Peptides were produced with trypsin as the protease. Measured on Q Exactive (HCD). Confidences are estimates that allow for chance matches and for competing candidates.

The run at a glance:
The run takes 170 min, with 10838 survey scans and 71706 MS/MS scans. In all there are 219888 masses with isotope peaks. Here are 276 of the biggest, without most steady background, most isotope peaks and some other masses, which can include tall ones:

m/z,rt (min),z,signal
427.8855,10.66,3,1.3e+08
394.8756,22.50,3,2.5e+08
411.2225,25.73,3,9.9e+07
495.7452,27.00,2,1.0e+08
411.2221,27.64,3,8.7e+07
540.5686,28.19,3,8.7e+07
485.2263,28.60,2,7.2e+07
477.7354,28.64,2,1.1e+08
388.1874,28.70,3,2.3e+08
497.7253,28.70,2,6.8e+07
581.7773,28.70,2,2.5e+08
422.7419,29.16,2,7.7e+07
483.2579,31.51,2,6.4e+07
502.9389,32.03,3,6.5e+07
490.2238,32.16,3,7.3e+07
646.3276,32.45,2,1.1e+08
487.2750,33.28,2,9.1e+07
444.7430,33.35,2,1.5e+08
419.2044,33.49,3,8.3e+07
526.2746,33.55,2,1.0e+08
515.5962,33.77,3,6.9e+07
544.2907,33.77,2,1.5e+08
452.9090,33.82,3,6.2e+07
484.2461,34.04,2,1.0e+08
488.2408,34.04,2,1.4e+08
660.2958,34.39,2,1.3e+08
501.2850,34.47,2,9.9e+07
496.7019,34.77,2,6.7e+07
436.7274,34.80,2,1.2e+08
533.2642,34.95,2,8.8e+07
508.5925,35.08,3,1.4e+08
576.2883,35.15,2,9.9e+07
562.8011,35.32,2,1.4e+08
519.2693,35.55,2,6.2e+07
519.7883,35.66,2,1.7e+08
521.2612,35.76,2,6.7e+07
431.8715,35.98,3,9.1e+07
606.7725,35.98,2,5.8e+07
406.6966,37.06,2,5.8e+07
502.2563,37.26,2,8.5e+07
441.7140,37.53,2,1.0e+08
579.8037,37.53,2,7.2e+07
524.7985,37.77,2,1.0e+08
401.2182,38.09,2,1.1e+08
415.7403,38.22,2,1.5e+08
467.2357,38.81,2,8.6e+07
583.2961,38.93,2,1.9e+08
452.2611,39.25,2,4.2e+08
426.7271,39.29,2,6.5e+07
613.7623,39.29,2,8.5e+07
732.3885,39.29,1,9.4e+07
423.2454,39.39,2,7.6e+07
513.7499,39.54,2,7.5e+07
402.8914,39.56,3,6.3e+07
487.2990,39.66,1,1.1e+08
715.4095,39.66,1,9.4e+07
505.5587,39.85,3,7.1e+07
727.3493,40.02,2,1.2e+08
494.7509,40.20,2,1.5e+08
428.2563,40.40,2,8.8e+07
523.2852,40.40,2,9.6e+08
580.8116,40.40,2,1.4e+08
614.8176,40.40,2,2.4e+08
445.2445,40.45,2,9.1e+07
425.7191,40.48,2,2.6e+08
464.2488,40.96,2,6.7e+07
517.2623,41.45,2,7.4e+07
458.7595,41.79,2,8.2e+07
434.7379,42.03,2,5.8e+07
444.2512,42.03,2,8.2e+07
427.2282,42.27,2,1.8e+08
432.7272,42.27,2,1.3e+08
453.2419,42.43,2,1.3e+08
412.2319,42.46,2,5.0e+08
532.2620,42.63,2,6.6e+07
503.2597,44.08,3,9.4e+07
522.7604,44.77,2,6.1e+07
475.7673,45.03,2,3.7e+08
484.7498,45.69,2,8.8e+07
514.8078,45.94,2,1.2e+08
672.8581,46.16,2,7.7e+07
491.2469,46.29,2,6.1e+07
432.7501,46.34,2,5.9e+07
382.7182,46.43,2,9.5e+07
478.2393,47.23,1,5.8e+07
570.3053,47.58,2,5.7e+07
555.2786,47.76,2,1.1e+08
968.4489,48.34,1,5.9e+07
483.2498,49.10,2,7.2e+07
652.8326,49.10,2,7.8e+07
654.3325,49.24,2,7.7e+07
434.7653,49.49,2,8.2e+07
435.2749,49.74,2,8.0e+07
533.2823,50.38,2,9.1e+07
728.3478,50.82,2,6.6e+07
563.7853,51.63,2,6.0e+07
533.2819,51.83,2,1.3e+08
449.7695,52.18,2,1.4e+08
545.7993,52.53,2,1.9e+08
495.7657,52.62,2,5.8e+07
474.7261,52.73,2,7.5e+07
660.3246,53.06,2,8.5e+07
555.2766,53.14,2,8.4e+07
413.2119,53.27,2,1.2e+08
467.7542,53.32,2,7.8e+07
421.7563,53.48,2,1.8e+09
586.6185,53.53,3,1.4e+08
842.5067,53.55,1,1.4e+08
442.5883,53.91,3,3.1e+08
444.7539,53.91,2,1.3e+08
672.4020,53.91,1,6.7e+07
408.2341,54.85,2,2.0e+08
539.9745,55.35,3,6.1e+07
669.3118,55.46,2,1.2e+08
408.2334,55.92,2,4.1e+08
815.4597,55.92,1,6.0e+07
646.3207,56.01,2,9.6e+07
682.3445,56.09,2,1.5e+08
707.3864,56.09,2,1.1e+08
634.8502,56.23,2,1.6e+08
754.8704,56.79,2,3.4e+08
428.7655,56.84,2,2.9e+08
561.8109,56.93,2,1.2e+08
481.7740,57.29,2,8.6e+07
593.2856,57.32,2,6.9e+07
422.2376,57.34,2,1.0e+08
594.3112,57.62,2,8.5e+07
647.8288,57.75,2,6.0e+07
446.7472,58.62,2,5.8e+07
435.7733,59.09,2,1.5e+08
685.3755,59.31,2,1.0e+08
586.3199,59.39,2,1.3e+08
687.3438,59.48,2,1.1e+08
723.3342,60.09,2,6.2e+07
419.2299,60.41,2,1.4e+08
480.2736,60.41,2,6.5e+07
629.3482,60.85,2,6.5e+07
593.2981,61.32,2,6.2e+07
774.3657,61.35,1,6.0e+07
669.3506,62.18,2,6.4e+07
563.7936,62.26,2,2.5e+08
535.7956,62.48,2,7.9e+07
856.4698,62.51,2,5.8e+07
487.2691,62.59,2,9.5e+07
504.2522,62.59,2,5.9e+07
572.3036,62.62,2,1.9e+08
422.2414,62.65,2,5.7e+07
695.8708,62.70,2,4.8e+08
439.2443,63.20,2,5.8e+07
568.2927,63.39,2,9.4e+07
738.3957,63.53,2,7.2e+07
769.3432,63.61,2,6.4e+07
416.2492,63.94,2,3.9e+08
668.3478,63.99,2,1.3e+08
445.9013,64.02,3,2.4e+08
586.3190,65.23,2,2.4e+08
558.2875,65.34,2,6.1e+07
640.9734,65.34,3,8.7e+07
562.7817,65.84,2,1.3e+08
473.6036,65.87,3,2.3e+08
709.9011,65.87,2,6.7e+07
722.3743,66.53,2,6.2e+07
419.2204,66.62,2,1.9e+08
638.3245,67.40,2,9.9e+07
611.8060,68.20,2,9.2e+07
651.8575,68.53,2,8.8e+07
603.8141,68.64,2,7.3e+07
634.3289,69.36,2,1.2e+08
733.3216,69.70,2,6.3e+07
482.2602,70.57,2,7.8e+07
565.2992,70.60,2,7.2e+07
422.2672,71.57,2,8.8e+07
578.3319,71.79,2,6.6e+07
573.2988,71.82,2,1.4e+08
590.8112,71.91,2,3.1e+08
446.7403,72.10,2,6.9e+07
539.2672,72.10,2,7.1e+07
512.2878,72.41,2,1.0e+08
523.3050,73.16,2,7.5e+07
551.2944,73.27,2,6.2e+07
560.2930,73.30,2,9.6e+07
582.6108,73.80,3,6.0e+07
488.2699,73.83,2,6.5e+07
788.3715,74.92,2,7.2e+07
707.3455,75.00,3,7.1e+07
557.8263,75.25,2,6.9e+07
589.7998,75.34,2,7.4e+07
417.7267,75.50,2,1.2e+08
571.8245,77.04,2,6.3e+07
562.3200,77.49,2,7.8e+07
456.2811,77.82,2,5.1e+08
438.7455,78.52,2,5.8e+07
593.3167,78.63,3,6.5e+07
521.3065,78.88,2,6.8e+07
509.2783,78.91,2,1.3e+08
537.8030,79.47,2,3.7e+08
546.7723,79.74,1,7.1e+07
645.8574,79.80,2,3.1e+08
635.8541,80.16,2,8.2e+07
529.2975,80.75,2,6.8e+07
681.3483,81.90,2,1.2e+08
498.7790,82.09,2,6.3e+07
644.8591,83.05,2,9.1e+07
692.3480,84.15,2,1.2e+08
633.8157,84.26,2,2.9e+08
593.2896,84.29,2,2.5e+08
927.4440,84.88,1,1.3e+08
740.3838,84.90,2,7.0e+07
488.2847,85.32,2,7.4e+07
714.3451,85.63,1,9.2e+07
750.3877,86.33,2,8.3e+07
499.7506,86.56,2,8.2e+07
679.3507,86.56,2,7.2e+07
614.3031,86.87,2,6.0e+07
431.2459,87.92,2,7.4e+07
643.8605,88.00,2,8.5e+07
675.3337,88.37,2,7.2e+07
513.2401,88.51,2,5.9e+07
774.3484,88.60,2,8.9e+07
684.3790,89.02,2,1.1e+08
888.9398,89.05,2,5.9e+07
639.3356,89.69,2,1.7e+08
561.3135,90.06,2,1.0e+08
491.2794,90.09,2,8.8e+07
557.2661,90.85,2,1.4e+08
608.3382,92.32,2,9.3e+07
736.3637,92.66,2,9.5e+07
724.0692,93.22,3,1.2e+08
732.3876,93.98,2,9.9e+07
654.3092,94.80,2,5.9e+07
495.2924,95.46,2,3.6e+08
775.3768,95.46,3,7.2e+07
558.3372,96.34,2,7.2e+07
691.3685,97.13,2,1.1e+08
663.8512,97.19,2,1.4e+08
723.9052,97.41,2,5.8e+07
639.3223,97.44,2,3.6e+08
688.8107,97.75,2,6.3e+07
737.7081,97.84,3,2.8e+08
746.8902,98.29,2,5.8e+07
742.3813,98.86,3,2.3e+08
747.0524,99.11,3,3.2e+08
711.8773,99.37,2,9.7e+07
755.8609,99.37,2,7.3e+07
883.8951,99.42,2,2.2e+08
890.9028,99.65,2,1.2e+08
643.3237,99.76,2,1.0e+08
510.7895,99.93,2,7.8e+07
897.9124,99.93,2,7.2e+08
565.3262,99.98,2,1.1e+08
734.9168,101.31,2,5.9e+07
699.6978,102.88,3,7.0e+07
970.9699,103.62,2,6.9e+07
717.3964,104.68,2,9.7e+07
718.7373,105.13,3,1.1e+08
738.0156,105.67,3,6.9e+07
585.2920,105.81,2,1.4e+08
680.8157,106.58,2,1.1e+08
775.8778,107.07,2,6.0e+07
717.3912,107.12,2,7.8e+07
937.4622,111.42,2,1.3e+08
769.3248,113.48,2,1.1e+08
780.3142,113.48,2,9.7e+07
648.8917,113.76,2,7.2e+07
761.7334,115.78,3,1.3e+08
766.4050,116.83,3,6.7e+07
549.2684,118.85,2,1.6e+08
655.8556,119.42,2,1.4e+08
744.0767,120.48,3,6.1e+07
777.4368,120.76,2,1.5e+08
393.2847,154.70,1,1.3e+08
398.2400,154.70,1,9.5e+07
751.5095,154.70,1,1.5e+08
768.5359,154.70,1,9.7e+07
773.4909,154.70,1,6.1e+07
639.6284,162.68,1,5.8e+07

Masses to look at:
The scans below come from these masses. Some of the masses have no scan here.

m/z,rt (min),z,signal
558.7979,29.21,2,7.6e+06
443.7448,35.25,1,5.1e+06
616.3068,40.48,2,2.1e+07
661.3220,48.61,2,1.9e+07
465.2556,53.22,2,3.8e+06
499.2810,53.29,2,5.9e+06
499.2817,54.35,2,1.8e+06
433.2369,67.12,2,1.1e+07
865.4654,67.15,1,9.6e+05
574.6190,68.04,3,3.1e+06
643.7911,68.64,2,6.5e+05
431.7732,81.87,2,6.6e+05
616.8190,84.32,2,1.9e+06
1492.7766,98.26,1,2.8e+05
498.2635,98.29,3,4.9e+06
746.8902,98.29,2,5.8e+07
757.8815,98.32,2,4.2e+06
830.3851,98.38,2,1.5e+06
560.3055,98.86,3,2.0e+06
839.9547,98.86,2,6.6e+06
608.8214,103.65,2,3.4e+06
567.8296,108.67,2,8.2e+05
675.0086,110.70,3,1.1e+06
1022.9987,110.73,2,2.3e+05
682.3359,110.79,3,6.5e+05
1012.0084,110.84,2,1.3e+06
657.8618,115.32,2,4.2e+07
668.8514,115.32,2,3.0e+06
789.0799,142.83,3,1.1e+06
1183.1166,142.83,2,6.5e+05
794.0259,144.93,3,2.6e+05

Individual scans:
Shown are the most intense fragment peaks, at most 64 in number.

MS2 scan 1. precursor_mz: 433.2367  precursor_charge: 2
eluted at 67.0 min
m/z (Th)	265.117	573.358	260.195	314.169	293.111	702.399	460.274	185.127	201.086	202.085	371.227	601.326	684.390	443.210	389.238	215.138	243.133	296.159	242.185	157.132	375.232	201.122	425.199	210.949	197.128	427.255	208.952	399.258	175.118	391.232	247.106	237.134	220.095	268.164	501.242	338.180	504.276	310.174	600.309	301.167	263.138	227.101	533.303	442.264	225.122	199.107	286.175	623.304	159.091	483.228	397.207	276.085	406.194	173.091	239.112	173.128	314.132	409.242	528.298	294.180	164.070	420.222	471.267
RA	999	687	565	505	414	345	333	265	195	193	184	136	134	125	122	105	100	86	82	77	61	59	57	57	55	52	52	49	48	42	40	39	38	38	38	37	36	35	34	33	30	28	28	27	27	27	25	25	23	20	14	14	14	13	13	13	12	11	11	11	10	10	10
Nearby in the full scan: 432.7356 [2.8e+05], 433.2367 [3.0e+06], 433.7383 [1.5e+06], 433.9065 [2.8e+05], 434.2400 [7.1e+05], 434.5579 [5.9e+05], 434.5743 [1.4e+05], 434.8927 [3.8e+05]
Likeliest peptide: YELAELK [very strong]
Assigned peaks:
ion	m/z
internal LA-CO	157.13
internal AE-CO	173.09
internal LA	185.13
internal AE	201.09
internal EL-CO	215.14
internal EL-H2O	225.12
y2-H2O	242.19
internal EL	243.13
y2	260.20
a2	265.12
b2	293.11
internal ELA-H2O	296.16
internal ELA	314.17
y3-H2O	371.23
y3	389.24
b3	406.19
internal LAEL	427.26
y4-H2O	442.26
internal ELAE	443.21
y4	460.27
y5	573.36
y6-H2O	684.39
y6	702.40

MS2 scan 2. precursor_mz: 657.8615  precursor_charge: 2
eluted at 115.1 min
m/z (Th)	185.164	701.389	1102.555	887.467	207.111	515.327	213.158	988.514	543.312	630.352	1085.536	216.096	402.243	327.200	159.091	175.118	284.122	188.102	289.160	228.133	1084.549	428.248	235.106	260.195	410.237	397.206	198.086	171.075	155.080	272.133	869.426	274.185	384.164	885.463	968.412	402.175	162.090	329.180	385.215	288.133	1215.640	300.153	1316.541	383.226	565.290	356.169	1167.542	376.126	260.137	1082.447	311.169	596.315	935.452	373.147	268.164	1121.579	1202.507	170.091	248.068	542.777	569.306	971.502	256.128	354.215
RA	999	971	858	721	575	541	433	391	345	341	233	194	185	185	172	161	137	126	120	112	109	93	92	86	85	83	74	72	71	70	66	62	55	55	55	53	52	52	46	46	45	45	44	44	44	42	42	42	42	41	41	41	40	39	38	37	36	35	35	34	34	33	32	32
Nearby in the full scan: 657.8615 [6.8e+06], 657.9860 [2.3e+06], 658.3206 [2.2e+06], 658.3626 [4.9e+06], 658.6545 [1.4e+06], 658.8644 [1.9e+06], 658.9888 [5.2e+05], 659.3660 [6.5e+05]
Likeliest peptide: VINTWADILNR [weak] or VINTWADIINR [very weak]
Assigned peaks (best match):
ion	m/z
immonium W	159.09
y1	175.12
a2	185.16
internal NT-CO	188.10
internal NT-H2O	198.09
b2	213.16
internal NT	216.10
internal IN	228.13
internal TW-CO	260.14
y2-NH3	272.13
internal TW	288.13
y2	289.16
internal ADI	300.15
internal INT-H2O	311.17
b3	327.20
internal INT	329.18
internal WAD	373.15
internal NTW-H2O	384.16
y3-NH3	385.22
internal NTW	402.18
y3	402.24
b4-H2O	410.24
b4	428.25
y4	515.33
y9-H2O++	542.78
b5-H2O	596.32
y5	630.35
y6	701.39
y7	887.47
y8	988.51
y9-H2O	1084.55
y9-NH3	1085.54
y9	1102.56
y10	1215.64

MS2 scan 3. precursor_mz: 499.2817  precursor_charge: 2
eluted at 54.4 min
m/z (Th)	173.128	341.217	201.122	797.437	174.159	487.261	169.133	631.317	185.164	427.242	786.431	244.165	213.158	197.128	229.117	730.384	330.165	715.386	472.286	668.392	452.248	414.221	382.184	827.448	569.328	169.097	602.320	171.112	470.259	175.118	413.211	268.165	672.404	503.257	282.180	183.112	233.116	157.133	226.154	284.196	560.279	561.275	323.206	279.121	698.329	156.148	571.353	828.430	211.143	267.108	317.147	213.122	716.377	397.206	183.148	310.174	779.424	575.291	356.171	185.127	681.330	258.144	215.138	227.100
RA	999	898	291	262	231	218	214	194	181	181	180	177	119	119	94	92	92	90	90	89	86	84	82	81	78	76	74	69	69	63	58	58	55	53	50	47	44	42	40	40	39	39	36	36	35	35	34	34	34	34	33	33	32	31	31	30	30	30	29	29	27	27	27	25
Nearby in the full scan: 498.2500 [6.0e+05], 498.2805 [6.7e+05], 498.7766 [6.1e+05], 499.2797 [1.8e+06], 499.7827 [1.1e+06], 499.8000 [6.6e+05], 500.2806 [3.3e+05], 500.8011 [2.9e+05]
Likeliest peptide: SIEVVEPPK [strong]
Assigned peaks:
ion	m/z
a2	173.13
b2-H2O	183.11
b2	201.12
y2-H2O	226.15
internal EP	227.10
internal EV	229.12
y2	244.17
y3-H2O	323.21
b3	330.17
y3	341.22
y4-H2O	452.25
y4	470.26
y5	569.33
y6	668.39
y7-H2O	779.42
y7	797.44

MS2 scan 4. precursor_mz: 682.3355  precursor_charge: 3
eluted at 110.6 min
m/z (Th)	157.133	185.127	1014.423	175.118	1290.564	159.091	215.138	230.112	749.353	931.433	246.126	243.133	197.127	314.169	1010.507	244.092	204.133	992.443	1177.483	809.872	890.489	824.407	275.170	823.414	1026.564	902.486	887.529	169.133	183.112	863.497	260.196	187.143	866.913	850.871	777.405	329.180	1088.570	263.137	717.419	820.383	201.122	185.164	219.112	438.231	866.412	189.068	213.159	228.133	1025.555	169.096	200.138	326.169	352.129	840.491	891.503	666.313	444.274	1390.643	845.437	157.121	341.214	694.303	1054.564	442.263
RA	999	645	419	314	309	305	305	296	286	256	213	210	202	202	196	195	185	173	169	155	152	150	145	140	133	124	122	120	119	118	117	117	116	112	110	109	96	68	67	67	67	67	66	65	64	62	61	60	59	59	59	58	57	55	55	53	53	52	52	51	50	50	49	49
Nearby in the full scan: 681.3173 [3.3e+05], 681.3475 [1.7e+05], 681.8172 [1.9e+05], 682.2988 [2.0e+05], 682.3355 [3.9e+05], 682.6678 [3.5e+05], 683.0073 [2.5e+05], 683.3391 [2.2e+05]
Likeliest peptide: ALEITQVLYPNDNNYAGK + a sodium ion in place of a proton (+21.982 Da) (site open) [strong]
Assigned peaks:
ion	m/z
a2	157.13
b2	185.13
y2	204.13
y3	275.17
b3	314.17
internal TQV	329.18
internal QVL	341.21
y4	438.23
internal ITQV	442.26
y6	666.31
y14++	809.87
y15++	866.41
y15++ 13C	866.91
y9	1014.42
y10	1177.48
y11	1290.56

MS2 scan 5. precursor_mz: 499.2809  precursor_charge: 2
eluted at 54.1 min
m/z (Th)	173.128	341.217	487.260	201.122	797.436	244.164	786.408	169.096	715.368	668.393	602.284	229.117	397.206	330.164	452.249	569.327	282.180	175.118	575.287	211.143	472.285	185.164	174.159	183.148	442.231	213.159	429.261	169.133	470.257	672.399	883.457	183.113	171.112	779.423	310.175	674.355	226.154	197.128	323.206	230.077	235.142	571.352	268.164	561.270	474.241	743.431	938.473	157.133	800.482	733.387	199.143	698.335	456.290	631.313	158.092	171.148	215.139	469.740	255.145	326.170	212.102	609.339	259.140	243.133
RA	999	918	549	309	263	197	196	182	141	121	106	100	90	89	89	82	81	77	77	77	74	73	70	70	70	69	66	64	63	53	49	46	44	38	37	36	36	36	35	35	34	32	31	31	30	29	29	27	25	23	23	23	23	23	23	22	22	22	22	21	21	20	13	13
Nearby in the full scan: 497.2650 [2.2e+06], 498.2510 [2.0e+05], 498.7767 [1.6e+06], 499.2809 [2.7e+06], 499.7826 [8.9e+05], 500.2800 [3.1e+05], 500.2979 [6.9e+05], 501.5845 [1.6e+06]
The same precursor as scan 3 and at about the same time. Recurring here: that scan's b2, b3, y2, y3, y4, y5, y6 and y7.
Likeliest peptide: SIEVVEPPK [strong]
Assigned peaks:
ion	m/z
internal VV-CO	171.15
a2	173.13
b2-H2O	183.11
internal VV	199.14
b2	201.12
internal IE-CO	215.14
y2-H2O	226.15
internal EV	229.12
internal IE	243.13
y2	244.16
y3-H2O	323.21
internal VEP	326.17
b3	330.16
y3	341.22
y4-H2O	452.25
y4	470.26
y5	569.33
y6	668.39
y7-H2O	779.42
y7	797.44

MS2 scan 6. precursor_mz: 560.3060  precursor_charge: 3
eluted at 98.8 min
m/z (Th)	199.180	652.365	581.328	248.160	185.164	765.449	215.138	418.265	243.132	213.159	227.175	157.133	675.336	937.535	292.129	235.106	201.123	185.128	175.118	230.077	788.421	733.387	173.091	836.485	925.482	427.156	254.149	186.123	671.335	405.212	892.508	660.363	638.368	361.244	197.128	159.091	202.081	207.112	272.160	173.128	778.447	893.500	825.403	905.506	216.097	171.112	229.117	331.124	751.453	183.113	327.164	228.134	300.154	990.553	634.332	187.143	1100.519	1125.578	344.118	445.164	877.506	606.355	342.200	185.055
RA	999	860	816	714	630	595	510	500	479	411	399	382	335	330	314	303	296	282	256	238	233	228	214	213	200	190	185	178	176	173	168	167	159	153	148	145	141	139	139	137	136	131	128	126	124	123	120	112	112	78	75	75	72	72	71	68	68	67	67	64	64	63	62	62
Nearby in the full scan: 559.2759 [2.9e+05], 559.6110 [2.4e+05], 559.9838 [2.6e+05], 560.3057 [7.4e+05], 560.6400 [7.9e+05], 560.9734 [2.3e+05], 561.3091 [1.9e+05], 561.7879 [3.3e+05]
Likeliest peptide: LINDNTATALAYGITK [very strong]
Assigned peaks:
ion	m/z
internal AL-CO	157.13
internal GI	171.11
internal TA	173.09
internal AL	185.13
internal IT-CO	187.14
internal IT-H2O	197.13
a2	199.18
y4-NH3++	201.12
internal ND-CO	202.08
internal AY-CO	207.11
internal IT	215.14
internal NT	216.10
b2	227.18
internal IN	228.13
internal ND	230.08
internal AY	235.11
y2	248.16
internal GIT-H2O	254.15
internal GIT	272.16
internal AYG	292.13
internal DNT	331.12
internal NDN	344.12
y3	361.24
internal LAYG	405.21
y4	418.27
internal NDNT	445.16
y5	581.33
y6	652.37
b6	671.34
y7	765.45
b8-H2O	825.40
y8	836.49
y9	937.54
y10-H2O	990.55

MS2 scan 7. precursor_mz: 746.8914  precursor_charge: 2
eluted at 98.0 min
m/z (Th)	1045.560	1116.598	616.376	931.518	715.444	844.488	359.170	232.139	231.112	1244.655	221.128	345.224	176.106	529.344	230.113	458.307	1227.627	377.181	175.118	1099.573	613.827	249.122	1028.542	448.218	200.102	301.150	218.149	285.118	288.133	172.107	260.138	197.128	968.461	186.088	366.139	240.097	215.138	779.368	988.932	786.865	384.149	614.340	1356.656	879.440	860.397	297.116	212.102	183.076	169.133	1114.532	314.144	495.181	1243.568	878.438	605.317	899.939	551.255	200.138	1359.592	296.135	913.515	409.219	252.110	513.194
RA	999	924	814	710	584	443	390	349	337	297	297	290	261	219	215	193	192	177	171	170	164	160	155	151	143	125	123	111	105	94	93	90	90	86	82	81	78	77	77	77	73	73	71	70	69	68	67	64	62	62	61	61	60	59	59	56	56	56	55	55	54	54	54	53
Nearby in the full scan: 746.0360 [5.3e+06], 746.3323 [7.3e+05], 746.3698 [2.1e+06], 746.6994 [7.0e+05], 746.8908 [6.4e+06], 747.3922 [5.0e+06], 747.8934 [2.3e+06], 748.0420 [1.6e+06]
Likeliest peptide: FTQANSEVSALLGR [very strong]
Assigned peaks:
ion	m/z
internal QA-CO	172.11
y1	175.12
internal AN	186.09
internal QA	200.10
internal TQ-H2O	212.10
a2	221.13
internal TQ	230.11
b2-H2O	231.11
y2	232.14
b2	249.12
internal TQA	301.15
internal QAN	314.14
y3	345.22
b3-H2O	359.17
b3	377.18
b4	448.22
y4	458.31
y5	529.34
y12-H2O++	613.83
y6	616.38
y7	715.44
y8	844.49
y9-H2O	913.52
y9	931.52
y10-NH3	1028.54
y10	1045.56
y11-NH3	1099.57
y11	1116.60
y12-NH3	1227.63
y12	1244.66

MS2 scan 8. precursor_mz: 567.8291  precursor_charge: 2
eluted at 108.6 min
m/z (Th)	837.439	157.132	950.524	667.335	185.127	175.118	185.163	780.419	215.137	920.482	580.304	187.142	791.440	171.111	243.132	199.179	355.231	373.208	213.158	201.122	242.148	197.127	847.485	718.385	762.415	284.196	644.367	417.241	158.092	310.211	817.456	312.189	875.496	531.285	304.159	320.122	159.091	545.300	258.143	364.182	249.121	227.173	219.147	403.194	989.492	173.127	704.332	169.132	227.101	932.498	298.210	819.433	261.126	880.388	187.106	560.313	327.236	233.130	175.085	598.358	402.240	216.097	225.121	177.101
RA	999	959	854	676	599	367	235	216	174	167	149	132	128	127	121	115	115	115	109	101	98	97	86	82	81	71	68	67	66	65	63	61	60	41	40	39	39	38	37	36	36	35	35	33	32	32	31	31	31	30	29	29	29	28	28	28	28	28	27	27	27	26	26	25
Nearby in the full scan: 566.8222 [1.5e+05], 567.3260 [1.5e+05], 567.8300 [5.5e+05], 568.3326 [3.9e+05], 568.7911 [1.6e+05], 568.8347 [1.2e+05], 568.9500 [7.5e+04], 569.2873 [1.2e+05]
Likeliest peptide: AILGISYLER [very strong]
Assigned peaks:
ion	m/z
a2	157.13
y1-NH3	158.09
internal LG	171.11
internal IS-CO	173.13
y1	175.12
b2	185.13
internal IL-CO	199.18
internal IS	201.12
internal LE-CO	215.14
internal LE-H2O	225.12
internal IL	227.17
internal LE	243.13
internal GIS	258.14
internal ILG	284.20
b3	298.21
y2	304.16
a4	327.24
b4	355.23
internal ISY	364.18
y3	417.24
y4	580.30
y5	667.34
y6-H2O	762.42
y6	780.42
y7-H2O	819.43
y7	837.44
y8	950.52

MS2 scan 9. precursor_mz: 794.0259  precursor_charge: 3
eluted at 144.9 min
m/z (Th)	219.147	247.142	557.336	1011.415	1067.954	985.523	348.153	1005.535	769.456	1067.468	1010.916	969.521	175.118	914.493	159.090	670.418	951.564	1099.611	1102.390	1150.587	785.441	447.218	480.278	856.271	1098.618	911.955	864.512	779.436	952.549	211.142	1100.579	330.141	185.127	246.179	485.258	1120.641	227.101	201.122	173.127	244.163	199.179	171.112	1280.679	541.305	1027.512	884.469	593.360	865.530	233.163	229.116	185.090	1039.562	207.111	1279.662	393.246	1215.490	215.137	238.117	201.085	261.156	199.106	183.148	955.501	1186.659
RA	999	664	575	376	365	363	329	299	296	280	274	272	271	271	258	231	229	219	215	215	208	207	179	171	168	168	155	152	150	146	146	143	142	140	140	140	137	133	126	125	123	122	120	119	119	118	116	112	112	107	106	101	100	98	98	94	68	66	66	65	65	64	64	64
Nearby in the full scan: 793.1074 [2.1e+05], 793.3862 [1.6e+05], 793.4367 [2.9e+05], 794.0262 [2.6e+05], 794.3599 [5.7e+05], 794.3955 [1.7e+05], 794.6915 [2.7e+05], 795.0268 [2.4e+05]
Likeliest peptide: VFISDNC(cam)DELC(cam)PEWLSFVK + a sodium ion in place of a proton (+21.982 Da) (site open) [strong]
Assigned peaks:
ion	m/z
immonium W	159.09
a2	219.15
y2	246.18
b2	247.14
y3	393.25
y4	480.28
y5	593.36
y6	779.44
y8	1005.54
y16++	1010.92
y16++ 13C	1011.42
y17++	1067.47
b10	1215.49

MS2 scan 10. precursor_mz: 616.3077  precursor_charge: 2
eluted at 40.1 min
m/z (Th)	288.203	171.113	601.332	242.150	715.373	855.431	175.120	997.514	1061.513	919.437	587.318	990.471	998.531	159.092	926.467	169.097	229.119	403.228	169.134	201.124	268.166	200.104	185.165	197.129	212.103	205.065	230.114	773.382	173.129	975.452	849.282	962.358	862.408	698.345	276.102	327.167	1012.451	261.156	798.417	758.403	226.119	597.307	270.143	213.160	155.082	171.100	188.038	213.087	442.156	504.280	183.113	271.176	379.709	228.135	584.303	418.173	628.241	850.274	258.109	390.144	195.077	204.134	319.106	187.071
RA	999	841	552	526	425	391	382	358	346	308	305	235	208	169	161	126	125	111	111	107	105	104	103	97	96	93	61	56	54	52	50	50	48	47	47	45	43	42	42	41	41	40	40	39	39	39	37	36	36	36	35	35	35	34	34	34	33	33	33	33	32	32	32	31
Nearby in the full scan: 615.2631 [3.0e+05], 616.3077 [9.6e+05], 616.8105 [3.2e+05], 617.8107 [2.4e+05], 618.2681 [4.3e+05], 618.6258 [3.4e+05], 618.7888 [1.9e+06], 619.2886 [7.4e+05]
Likeliest peptide: AVAAGM(ox)NPTDVR(me) [very weak] or AVAAGM(ox)NPTD(me)VR [very weak]
Assigned peaks (best match):
ion	m/z
b2	171.11
internal AAG	200.10
internal GM(ox)	205.07
internal NP	212.10
b3	242.15
y2-NH3	271.18
internal AGM(ox)	276.10
y2	288.20
internal GM(ox)N	319.11
internal AGM(ox)N	390.14
y3	403.23
y4	504.28
y5-NH3	584.30
y5	601.33
y6-NH3	698.35
y6	715.37
y7-CH4SO	798.42
y8-CH4SO	855.43
y7	862.41
y8	919.44
y9-CH4SO	926.47
y9	990.47
y10-CH4SO	997.51
y10	1061.51

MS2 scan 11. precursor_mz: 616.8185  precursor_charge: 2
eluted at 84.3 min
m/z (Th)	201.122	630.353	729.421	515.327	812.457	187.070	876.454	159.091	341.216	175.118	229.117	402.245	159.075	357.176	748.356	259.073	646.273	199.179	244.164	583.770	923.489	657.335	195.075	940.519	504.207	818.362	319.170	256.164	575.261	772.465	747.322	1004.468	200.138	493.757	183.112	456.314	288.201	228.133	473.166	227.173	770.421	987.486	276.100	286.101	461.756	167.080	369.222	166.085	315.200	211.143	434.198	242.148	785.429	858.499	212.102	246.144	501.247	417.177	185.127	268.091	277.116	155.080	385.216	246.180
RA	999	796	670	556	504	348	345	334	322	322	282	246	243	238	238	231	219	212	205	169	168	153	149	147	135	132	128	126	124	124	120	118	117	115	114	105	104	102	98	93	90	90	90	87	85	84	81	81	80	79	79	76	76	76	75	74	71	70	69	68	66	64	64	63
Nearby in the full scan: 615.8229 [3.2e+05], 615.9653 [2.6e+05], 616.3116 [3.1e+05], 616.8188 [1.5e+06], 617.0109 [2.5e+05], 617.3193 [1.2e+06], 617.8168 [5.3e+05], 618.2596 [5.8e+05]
Likeliest peptide: DLQM(ox)VDINLR [very strong]
Assigned peaks:
ion	m/z
y1	175.12
internal IN-CO	200.14
a2	201.12
internal IN	228.13
b2	229.12
internal LQ	242.15
internal QM(ox)	276.10
y2	288.20
internal INL	341.22
b3	357.18
y3-NH3	385.22
y3	402.25
y8-H2O++	493.76
b4	504.21
y4	515.33
y5	630.35
y6	729.42
y7-CH4SO	812.46
y7	876.45
y8-CH4SO	940.52
y8-NH3	987.49

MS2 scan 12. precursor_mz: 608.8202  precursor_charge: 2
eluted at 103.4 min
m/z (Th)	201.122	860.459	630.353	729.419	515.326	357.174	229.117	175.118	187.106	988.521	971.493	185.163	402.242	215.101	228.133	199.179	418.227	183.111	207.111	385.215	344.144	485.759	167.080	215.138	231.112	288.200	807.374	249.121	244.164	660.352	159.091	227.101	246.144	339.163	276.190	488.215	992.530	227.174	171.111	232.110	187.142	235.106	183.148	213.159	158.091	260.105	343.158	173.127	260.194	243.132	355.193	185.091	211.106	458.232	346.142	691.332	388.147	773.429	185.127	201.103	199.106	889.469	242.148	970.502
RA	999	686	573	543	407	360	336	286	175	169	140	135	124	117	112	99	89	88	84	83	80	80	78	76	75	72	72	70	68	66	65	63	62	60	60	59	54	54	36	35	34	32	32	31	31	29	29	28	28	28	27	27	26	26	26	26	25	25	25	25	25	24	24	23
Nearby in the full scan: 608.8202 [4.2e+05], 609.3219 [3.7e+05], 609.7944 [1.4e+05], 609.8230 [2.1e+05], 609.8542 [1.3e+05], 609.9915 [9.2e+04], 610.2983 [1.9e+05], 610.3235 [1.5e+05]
Compared with scan 11, the neutral mass is about 16.00 Da lighter. The peaks in common include scan 11's b2, b3, y1, y2, y3, y4, y5 and y6. Moved by the same mass: that scan's b4 to 488.22, y7 to 860.46.
Likeliest peptide: DLQMVDINLR [very strong]
Assigned peaks:
ion	m/z
y1-NH3	158.09
y1	175.12
internal VD-CO	187.11
a2	201.12
b2-H2O	211.11
internal VD	215.10
internal IN	228.13
b2	229.12
internal QM-CO	232.11
internal LQ	242.15
internal QM	260.11
y2	288.20
b3-H2O	339.16
internal DIN	343.16
internal MVD	346.14
b3	357.17
y3-NH3	385.22
y3	402.24
y8-H2O++	485.76
b4	488.22
y4	515.33
y5	630.35
y6	729.42
y7	860.46
y8-H2O	970.50
y8-NH3	971.49
y8	988.52

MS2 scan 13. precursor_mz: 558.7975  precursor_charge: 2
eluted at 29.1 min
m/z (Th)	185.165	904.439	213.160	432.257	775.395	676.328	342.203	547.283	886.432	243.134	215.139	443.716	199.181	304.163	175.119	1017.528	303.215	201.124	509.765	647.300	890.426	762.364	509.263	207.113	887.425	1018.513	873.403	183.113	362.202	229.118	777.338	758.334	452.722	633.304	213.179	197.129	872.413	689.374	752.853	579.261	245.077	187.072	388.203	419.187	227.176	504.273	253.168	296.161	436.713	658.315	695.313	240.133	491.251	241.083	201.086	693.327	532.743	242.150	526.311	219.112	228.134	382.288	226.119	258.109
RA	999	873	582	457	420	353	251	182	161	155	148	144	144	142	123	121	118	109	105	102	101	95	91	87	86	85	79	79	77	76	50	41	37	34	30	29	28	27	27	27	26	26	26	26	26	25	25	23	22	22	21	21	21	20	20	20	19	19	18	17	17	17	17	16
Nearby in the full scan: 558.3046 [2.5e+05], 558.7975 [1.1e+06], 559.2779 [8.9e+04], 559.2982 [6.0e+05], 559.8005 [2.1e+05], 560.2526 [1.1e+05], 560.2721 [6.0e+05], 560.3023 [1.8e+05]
Likeliest peptide: VLEVEDERK [very strong]
Assigned peaks:
ion	m/z
a2	185.17
internal EV-CO	201.12
b2	213.16
internal LE-CO	215.14
internal EV	229.12
internal LE	243.13
internal ED	245.08
y2	303.22
b3	342.20
y6++	388.20
y3	432.26
y7-H2O++	443.72
y7++	452.72
y8++	509.26
y8++ 13C	509.77
y4	547.28
y5-H2O	658.32
y5	676.33
y6	775.40
y7-H2O	886.43
y7	904.44
y8	1017.53

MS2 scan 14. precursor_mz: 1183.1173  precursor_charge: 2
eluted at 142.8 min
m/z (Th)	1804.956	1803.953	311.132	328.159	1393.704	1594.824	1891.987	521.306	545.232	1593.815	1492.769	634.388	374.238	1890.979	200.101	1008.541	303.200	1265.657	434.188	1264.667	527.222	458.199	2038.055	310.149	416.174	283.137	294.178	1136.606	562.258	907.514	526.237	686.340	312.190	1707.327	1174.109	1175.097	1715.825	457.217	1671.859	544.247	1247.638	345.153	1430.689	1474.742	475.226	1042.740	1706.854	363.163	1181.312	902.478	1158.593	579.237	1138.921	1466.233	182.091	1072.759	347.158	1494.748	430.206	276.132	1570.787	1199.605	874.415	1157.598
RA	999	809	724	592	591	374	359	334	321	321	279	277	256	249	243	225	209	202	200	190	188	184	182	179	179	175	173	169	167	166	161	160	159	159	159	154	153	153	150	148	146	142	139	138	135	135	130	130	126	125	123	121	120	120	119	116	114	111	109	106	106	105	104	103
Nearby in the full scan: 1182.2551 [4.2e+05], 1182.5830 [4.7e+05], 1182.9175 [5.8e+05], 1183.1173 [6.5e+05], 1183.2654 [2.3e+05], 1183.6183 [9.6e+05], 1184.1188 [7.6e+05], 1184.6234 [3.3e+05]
Likeliest peptide: QAQFSPLTVEQQTC(cam)ILFAGVK [very strong]
Assigned peaks:
ion	m/z
b2-H2O	182.09
b2	200.10
internal QF	276.13
internal PLT-H2O	294.18
y3	303.20
b3-H2O	310.15
b3-NH3	311.13
internal PLT	312.19
b3	328.16
internal QFS-H2O	345.15
internal QFS	363.16
y4	374.24
b4-H2O	457.22
b4-NH3	458.20
b4	475.23
y5	521.31
b5-H2O	544.25
b5-NH3	545.23
b5	562.26
y6	634.39
y16++	902.48
y9	1008.54
y10	1136.61
precursor-H2O++	1174.11
y11-NH3	1247.64
y11	1264.67
y12	1393.70
y13	1492.77
y14	1593.82
y14 13C	1594.82
y16	1803.95
y16 13C	1804.96
y17	1890.98
y17 13C	1891.99
y18	2038.06

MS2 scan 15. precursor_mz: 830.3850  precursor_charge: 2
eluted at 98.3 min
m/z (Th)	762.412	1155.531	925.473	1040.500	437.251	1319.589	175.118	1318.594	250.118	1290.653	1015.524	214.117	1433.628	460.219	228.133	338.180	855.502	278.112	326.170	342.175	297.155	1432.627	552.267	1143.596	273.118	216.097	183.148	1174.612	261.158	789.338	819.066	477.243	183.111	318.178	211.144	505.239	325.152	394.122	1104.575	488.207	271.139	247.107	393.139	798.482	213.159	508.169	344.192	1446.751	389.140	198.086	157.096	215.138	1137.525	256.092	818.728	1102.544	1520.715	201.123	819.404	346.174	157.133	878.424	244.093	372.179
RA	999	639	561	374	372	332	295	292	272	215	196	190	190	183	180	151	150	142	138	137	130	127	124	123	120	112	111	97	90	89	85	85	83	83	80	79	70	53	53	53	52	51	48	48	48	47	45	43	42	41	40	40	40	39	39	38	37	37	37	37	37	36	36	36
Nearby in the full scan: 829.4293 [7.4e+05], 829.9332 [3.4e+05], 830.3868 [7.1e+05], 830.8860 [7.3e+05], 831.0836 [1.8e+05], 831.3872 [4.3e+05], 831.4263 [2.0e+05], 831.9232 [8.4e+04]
Likeliest peptide: AGVNYDDYPLDVYR [very strong]
Assigned peaks:
ion	m/z
internal GV	157.10
y1	175.12
internal PL-CO	183.15
internal PL	211.14
internal VN	214.12
b3	228.13
internal NY-CO	250.12
internal GVN	271.14
internal NY	278.11
b4-NH3	325.15
internal PLD	326.17
y2	338.18
b4	342.18
internal NYD	393.14
internal YDD	394.12
y3	437.25
a5	477.24
b5-NH3	488.21
b5	505.24
internal NYDD	508.17
y6	762.41
y7	925.47
y8	1040.50
y9-H2O	1137.53
y9	1155.53
y10	1318.59
y10 13C	1319.59
y11	1432.63
y11 13C	1433.63

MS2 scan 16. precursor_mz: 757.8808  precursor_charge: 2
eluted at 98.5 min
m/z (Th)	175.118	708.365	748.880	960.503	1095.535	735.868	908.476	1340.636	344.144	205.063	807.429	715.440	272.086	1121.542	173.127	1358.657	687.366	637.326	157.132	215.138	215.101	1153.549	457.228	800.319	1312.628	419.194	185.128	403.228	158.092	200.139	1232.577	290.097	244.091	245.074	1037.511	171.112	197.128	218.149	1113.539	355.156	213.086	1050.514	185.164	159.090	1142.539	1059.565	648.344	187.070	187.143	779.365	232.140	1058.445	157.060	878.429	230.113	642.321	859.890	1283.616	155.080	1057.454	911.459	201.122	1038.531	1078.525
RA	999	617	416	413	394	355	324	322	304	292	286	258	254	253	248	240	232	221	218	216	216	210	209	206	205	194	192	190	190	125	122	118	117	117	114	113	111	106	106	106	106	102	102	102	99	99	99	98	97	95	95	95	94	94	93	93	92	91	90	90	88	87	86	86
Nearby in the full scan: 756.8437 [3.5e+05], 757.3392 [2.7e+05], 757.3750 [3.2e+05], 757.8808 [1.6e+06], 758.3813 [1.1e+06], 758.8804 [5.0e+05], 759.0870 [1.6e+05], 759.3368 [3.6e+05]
Likeliest peptide: unknown

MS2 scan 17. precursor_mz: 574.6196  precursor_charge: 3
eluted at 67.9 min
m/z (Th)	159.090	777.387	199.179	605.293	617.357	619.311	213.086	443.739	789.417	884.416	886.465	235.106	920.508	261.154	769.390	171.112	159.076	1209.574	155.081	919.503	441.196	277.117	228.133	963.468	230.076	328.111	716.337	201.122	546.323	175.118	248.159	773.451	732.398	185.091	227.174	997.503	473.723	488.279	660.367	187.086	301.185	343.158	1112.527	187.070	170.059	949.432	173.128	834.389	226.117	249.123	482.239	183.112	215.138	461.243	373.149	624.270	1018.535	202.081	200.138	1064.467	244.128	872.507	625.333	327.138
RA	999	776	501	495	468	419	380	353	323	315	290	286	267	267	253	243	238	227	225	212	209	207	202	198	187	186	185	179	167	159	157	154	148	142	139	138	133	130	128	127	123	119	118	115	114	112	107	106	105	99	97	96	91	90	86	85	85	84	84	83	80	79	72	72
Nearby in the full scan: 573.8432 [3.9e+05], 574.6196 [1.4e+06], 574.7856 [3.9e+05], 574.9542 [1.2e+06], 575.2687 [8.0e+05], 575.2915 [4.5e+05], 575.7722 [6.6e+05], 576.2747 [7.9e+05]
Likeliest peptide: GLINDPDLDGSHNINK [very strong]
Assigned peaks:
ion	m/z
b2	171.11
y2-NH3	244.13
y2	261.15
y4	488.28
y11++	605.29
y5	625.33
y7	769.39
y8	884.42
y9	997.50
y10	1112.53
y11	1209.57

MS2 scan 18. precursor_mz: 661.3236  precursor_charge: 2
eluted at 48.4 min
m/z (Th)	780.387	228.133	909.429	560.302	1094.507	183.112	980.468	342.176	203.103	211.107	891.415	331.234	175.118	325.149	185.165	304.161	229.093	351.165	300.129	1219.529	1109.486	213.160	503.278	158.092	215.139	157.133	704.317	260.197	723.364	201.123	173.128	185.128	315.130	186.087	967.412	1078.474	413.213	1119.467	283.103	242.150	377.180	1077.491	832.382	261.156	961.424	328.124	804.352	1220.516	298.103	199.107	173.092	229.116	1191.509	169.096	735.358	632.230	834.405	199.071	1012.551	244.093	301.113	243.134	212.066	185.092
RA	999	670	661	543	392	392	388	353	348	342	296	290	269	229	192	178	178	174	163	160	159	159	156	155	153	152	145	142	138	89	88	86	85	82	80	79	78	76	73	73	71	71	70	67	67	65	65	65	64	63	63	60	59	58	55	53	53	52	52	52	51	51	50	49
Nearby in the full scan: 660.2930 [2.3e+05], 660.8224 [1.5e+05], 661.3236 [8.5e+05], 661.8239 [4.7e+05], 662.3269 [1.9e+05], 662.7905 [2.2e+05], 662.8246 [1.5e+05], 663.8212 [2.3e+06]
Likeliest peptide: LNNAEGYGGDALK [very strong]
Assigned peaks:
ion	m/z
internal AL-CO	157.13
internal NA-CO	158.09
internal AL	185.13
internal NA	186.09
b2-NH3	211.11
b2	228.13
internal NN	229.09
internal GDA	244.09
y2	260.20
internal NNA	300.13
internal GGDA	301.11
internal NAE	315.13
b3-NH3	325.15
y3	331.23
b3	342.18
b4	413.21
y5	503.28
y6	560.30
y7	723.36
y8	780.39
y9-H2O	891.42
y9	909.43
y10	980.47
y11-NH3	1077.49
y11	1094.51

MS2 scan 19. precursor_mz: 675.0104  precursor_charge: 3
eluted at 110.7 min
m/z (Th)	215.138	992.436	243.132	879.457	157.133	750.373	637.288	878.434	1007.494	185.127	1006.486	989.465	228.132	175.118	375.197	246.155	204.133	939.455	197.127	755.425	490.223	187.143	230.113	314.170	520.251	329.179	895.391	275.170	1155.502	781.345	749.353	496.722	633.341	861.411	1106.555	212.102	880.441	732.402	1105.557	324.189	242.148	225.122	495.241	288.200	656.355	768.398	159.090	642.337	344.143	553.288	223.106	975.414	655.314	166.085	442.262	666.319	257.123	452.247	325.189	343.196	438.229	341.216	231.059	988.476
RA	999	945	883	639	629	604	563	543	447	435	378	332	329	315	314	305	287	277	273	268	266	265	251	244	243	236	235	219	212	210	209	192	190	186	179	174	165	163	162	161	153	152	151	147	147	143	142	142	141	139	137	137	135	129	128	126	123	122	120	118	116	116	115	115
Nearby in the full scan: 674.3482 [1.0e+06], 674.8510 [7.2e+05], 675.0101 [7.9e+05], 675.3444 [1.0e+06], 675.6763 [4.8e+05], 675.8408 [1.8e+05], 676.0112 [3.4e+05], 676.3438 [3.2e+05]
Relative to scan 4, this peptide measures about 21.98 Da lighter. The peaks in common include that scan's b2, b3, y2, y3, y4 and y6. Moved by the same mass: that scan's y9 to 992.44, y10 to 1155.50.
Likeliest peptide: ALEITQVLYPNDNNYAGK [very strong]
Assigned peaks:
ion	m/z
a2	157.13
b2	185.13
y2	204.13
y3	275.17
b3	314.17
internal TQV	329.18
internal QVL	341.22
internal ITQ	343.20
y4	438.23
internal ITQV	442.26
y9++	496.72
b6	656.36
y6	666.32
b7	755.43
y7	781.35
y8	895.39
y9-NH3	975.41
y9	992.44
y10	1155.50

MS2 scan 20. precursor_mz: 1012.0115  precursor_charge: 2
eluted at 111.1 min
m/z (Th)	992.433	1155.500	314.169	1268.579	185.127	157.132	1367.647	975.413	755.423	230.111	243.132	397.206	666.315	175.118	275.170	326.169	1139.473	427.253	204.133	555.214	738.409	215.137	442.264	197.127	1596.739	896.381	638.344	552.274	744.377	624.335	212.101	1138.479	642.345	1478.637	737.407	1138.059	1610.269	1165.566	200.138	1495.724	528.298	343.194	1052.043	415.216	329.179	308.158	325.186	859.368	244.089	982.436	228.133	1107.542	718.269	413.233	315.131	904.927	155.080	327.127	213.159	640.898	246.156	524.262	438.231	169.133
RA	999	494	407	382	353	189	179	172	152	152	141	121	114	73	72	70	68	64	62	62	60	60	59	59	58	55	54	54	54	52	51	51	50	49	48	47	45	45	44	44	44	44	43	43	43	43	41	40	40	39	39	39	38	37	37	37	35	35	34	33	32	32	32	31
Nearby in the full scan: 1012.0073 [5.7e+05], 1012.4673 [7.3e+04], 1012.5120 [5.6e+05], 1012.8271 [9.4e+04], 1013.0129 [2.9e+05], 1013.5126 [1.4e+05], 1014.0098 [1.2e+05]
Same neutral mass as scan 19, in a different charge state and at about the same time. The peaks in common include that scan's b3, b7, y2, y3, y4, y6, y9 and y10.
Likeliest peptide: ALEITQVLYPNDNNYAGK [very strong]
Assigned peaks:
ion	m/z
a2	157.13
b2	185.13
internal IT-H2O	197.13
internal QV-CO	200.14
y2	204.13
internal PN	212.10
internal VL	213.16
internal IT	215.14
internal QV	228.13
internal TQ	230.11
internal LE	243.13
y3	275.17
b3	314.17
internal ITQ-H2O	325.19
internal PND	327.13
internal TQV	329.18
internal ITQ	343.19
b4	427.25
y4	438.23
internal ITQV	442.26
b5	528.30
y5	552.27
internal PNDNN	555.21
b6-H2O	638.34
y6	666.32
internal PNDNNY	718.27
b7-H2O	737.41
b7	755.42
y9-NH3	975.41
y9	992.43
y10-NH3	1138.48
y10-NH3 13C	1139.47
y10	1155.50
y11	1268.58
y12	1367.65
y14	1596.74

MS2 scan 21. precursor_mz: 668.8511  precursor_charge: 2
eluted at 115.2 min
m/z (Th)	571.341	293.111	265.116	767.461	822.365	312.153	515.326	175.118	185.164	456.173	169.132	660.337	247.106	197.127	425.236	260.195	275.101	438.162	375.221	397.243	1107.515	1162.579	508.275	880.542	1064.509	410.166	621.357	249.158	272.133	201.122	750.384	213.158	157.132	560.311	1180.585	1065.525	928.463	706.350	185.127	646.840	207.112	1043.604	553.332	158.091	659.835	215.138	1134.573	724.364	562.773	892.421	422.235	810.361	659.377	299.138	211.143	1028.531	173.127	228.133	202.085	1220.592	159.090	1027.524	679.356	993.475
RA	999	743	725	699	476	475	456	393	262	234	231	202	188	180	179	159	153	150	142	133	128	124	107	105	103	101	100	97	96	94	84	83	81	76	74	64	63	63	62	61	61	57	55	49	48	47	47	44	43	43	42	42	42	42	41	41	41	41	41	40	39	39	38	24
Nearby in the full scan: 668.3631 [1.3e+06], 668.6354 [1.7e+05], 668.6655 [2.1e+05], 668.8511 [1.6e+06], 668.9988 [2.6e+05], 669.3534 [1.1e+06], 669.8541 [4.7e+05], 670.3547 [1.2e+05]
Likeliest peptide: no peptide assigned

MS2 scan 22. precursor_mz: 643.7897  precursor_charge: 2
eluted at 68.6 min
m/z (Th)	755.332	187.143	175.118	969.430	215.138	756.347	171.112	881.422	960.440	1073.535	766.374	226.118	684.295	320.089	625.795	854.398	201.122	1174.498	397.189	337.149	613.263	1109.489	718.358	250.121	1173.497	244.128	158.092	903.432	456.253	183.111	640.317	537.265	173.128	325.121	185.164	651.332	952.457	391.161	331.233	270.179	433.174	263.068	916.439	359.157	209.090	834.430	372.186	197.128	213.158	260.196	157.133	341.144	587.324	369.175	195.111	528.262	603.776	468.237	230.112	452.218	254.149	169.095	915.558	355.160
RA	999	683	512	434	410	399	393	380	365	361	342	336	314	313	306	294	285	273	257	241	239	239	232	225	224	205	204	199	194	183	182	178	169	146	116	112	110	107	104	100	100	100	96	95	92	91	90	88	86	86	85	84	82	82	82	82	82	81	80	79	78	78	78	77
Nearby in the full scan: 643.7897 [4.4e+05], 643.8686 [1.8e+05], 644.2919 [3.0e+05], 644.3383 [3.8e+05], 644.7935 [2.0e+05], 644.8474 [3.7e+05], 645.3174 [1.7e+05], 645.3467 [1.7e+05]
Likeliest peptide: IGM(ox)DVAASEFCK [very strong]
Assigned peaks:
ion	m/z
b2	171.11
internal AAS	230.11
y2	250.12
b3-CH4SO	254.15
internal GM(ox)D	320.09
internal AASE	359.16
b4-CH4SO	369.18
y3	397.19
b4	433.17
y5	613.26
y6	684.30
y7	755.33
y8	854.40
y9	969.43
y11-CH4SO	1109.49
y11	1173.50
y11 13C	1174.50

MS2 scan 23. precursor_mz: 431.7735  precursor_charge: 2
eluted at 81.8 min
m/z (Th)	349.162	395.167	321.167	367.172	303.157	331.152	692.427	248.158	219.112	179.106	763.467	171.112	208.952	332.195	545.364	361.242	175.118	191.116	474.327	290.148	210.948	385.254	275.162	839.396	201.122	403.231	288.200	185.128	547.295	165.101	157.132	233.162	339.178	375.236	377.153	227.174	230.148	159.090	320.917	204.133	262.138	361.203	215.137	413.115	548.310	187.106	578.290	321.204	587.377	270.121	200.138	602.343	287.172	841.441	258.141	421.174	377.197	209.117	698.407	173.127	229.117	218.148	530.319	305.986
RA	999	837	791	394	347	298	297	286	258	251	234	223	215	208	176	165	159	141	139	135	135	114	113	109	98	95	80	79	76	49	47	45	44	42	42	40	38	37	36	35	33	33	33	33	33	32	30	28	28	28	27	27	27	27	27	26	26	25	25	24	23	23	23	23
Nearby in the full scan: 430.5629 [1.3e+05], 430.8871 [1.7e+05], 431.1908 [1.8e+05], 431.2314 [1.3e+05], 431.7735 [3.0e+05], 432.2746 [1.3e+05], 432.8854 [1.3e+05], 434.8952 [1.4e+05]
Likeliest peptide: VAFAIITK [strong]
Assigned peaks:
ion	m/z
b2	171.11
y2-H2O	230.15
y2	248.16
y3	361.24
y4	474.33
y5	545.36
y6	692.43
y7	763.47

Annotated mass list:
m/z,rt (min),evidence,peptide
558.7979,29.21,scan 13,VLEVEDERK
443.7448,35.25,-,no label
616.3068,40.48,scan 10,AVAAGM(ox)NPTDVR(me) (only a guess)
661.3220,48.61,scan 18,LNNAEGYGGDALK
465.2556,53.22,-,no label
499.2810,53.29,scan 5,SIEVVEPPK
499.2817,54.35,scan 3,SIEVVEPPK
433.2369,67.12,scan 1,YELAELK
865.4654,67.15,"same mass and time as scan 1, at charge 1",YELAELK
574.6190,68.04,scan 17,GLINDPDLDGSHNINK
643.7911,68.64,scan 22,IGM(ox)DVAASEFCK
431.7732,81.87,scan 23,VAFAIITK
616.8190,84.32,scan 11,DLQM(ox)VDINLR
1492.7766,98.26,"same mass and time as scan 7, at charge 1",FTQANSEVSALLGR
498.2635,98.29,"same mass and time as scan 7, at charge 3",FTQANSEVSALLGR
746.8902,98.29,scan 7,FTQANSEVSALLGR
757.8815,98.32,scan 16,no label
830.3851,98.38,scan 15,AGVNYDDYPLDVYR
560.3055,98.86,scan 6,LINDNTATALAYGITK
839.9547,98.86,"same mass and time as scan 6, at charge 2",LINDNTATALAYGITK
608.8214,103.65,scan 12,DLQMVDINLR
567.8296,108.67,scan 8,AILGISYLER
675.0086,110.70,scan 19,ALEITQVLYPNDNNYAGK
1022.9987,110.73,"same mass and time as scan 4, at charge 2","ALEITQVLYPNDNNYAGK and a sodium ion in place of a proton (+21.982 Da), position not fixed by the fragments"
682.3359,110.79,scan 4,ALEITQVLYPNDNNYAGK with a sodium ion in place of a proton (+21.982 Da) (unlocalised)
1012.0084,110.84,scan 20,ALEITQVLYPNDNNYAGK
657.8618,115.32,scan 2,VINTWADILNR (I or L uncertain)
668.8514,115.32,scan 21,no label
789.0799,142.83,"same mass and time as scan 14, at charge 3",QAQFSPLTVEQQTC(cam)ILFAGVK
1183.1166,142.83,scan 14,QAQFSPLTVEQQTC(cam)ILFAGVK
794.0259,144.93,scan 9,VFISDNC(cam)DELC(cam)PEWLSFVK with a sodium ion in place of a proton (+21.982 Da); the site is not settled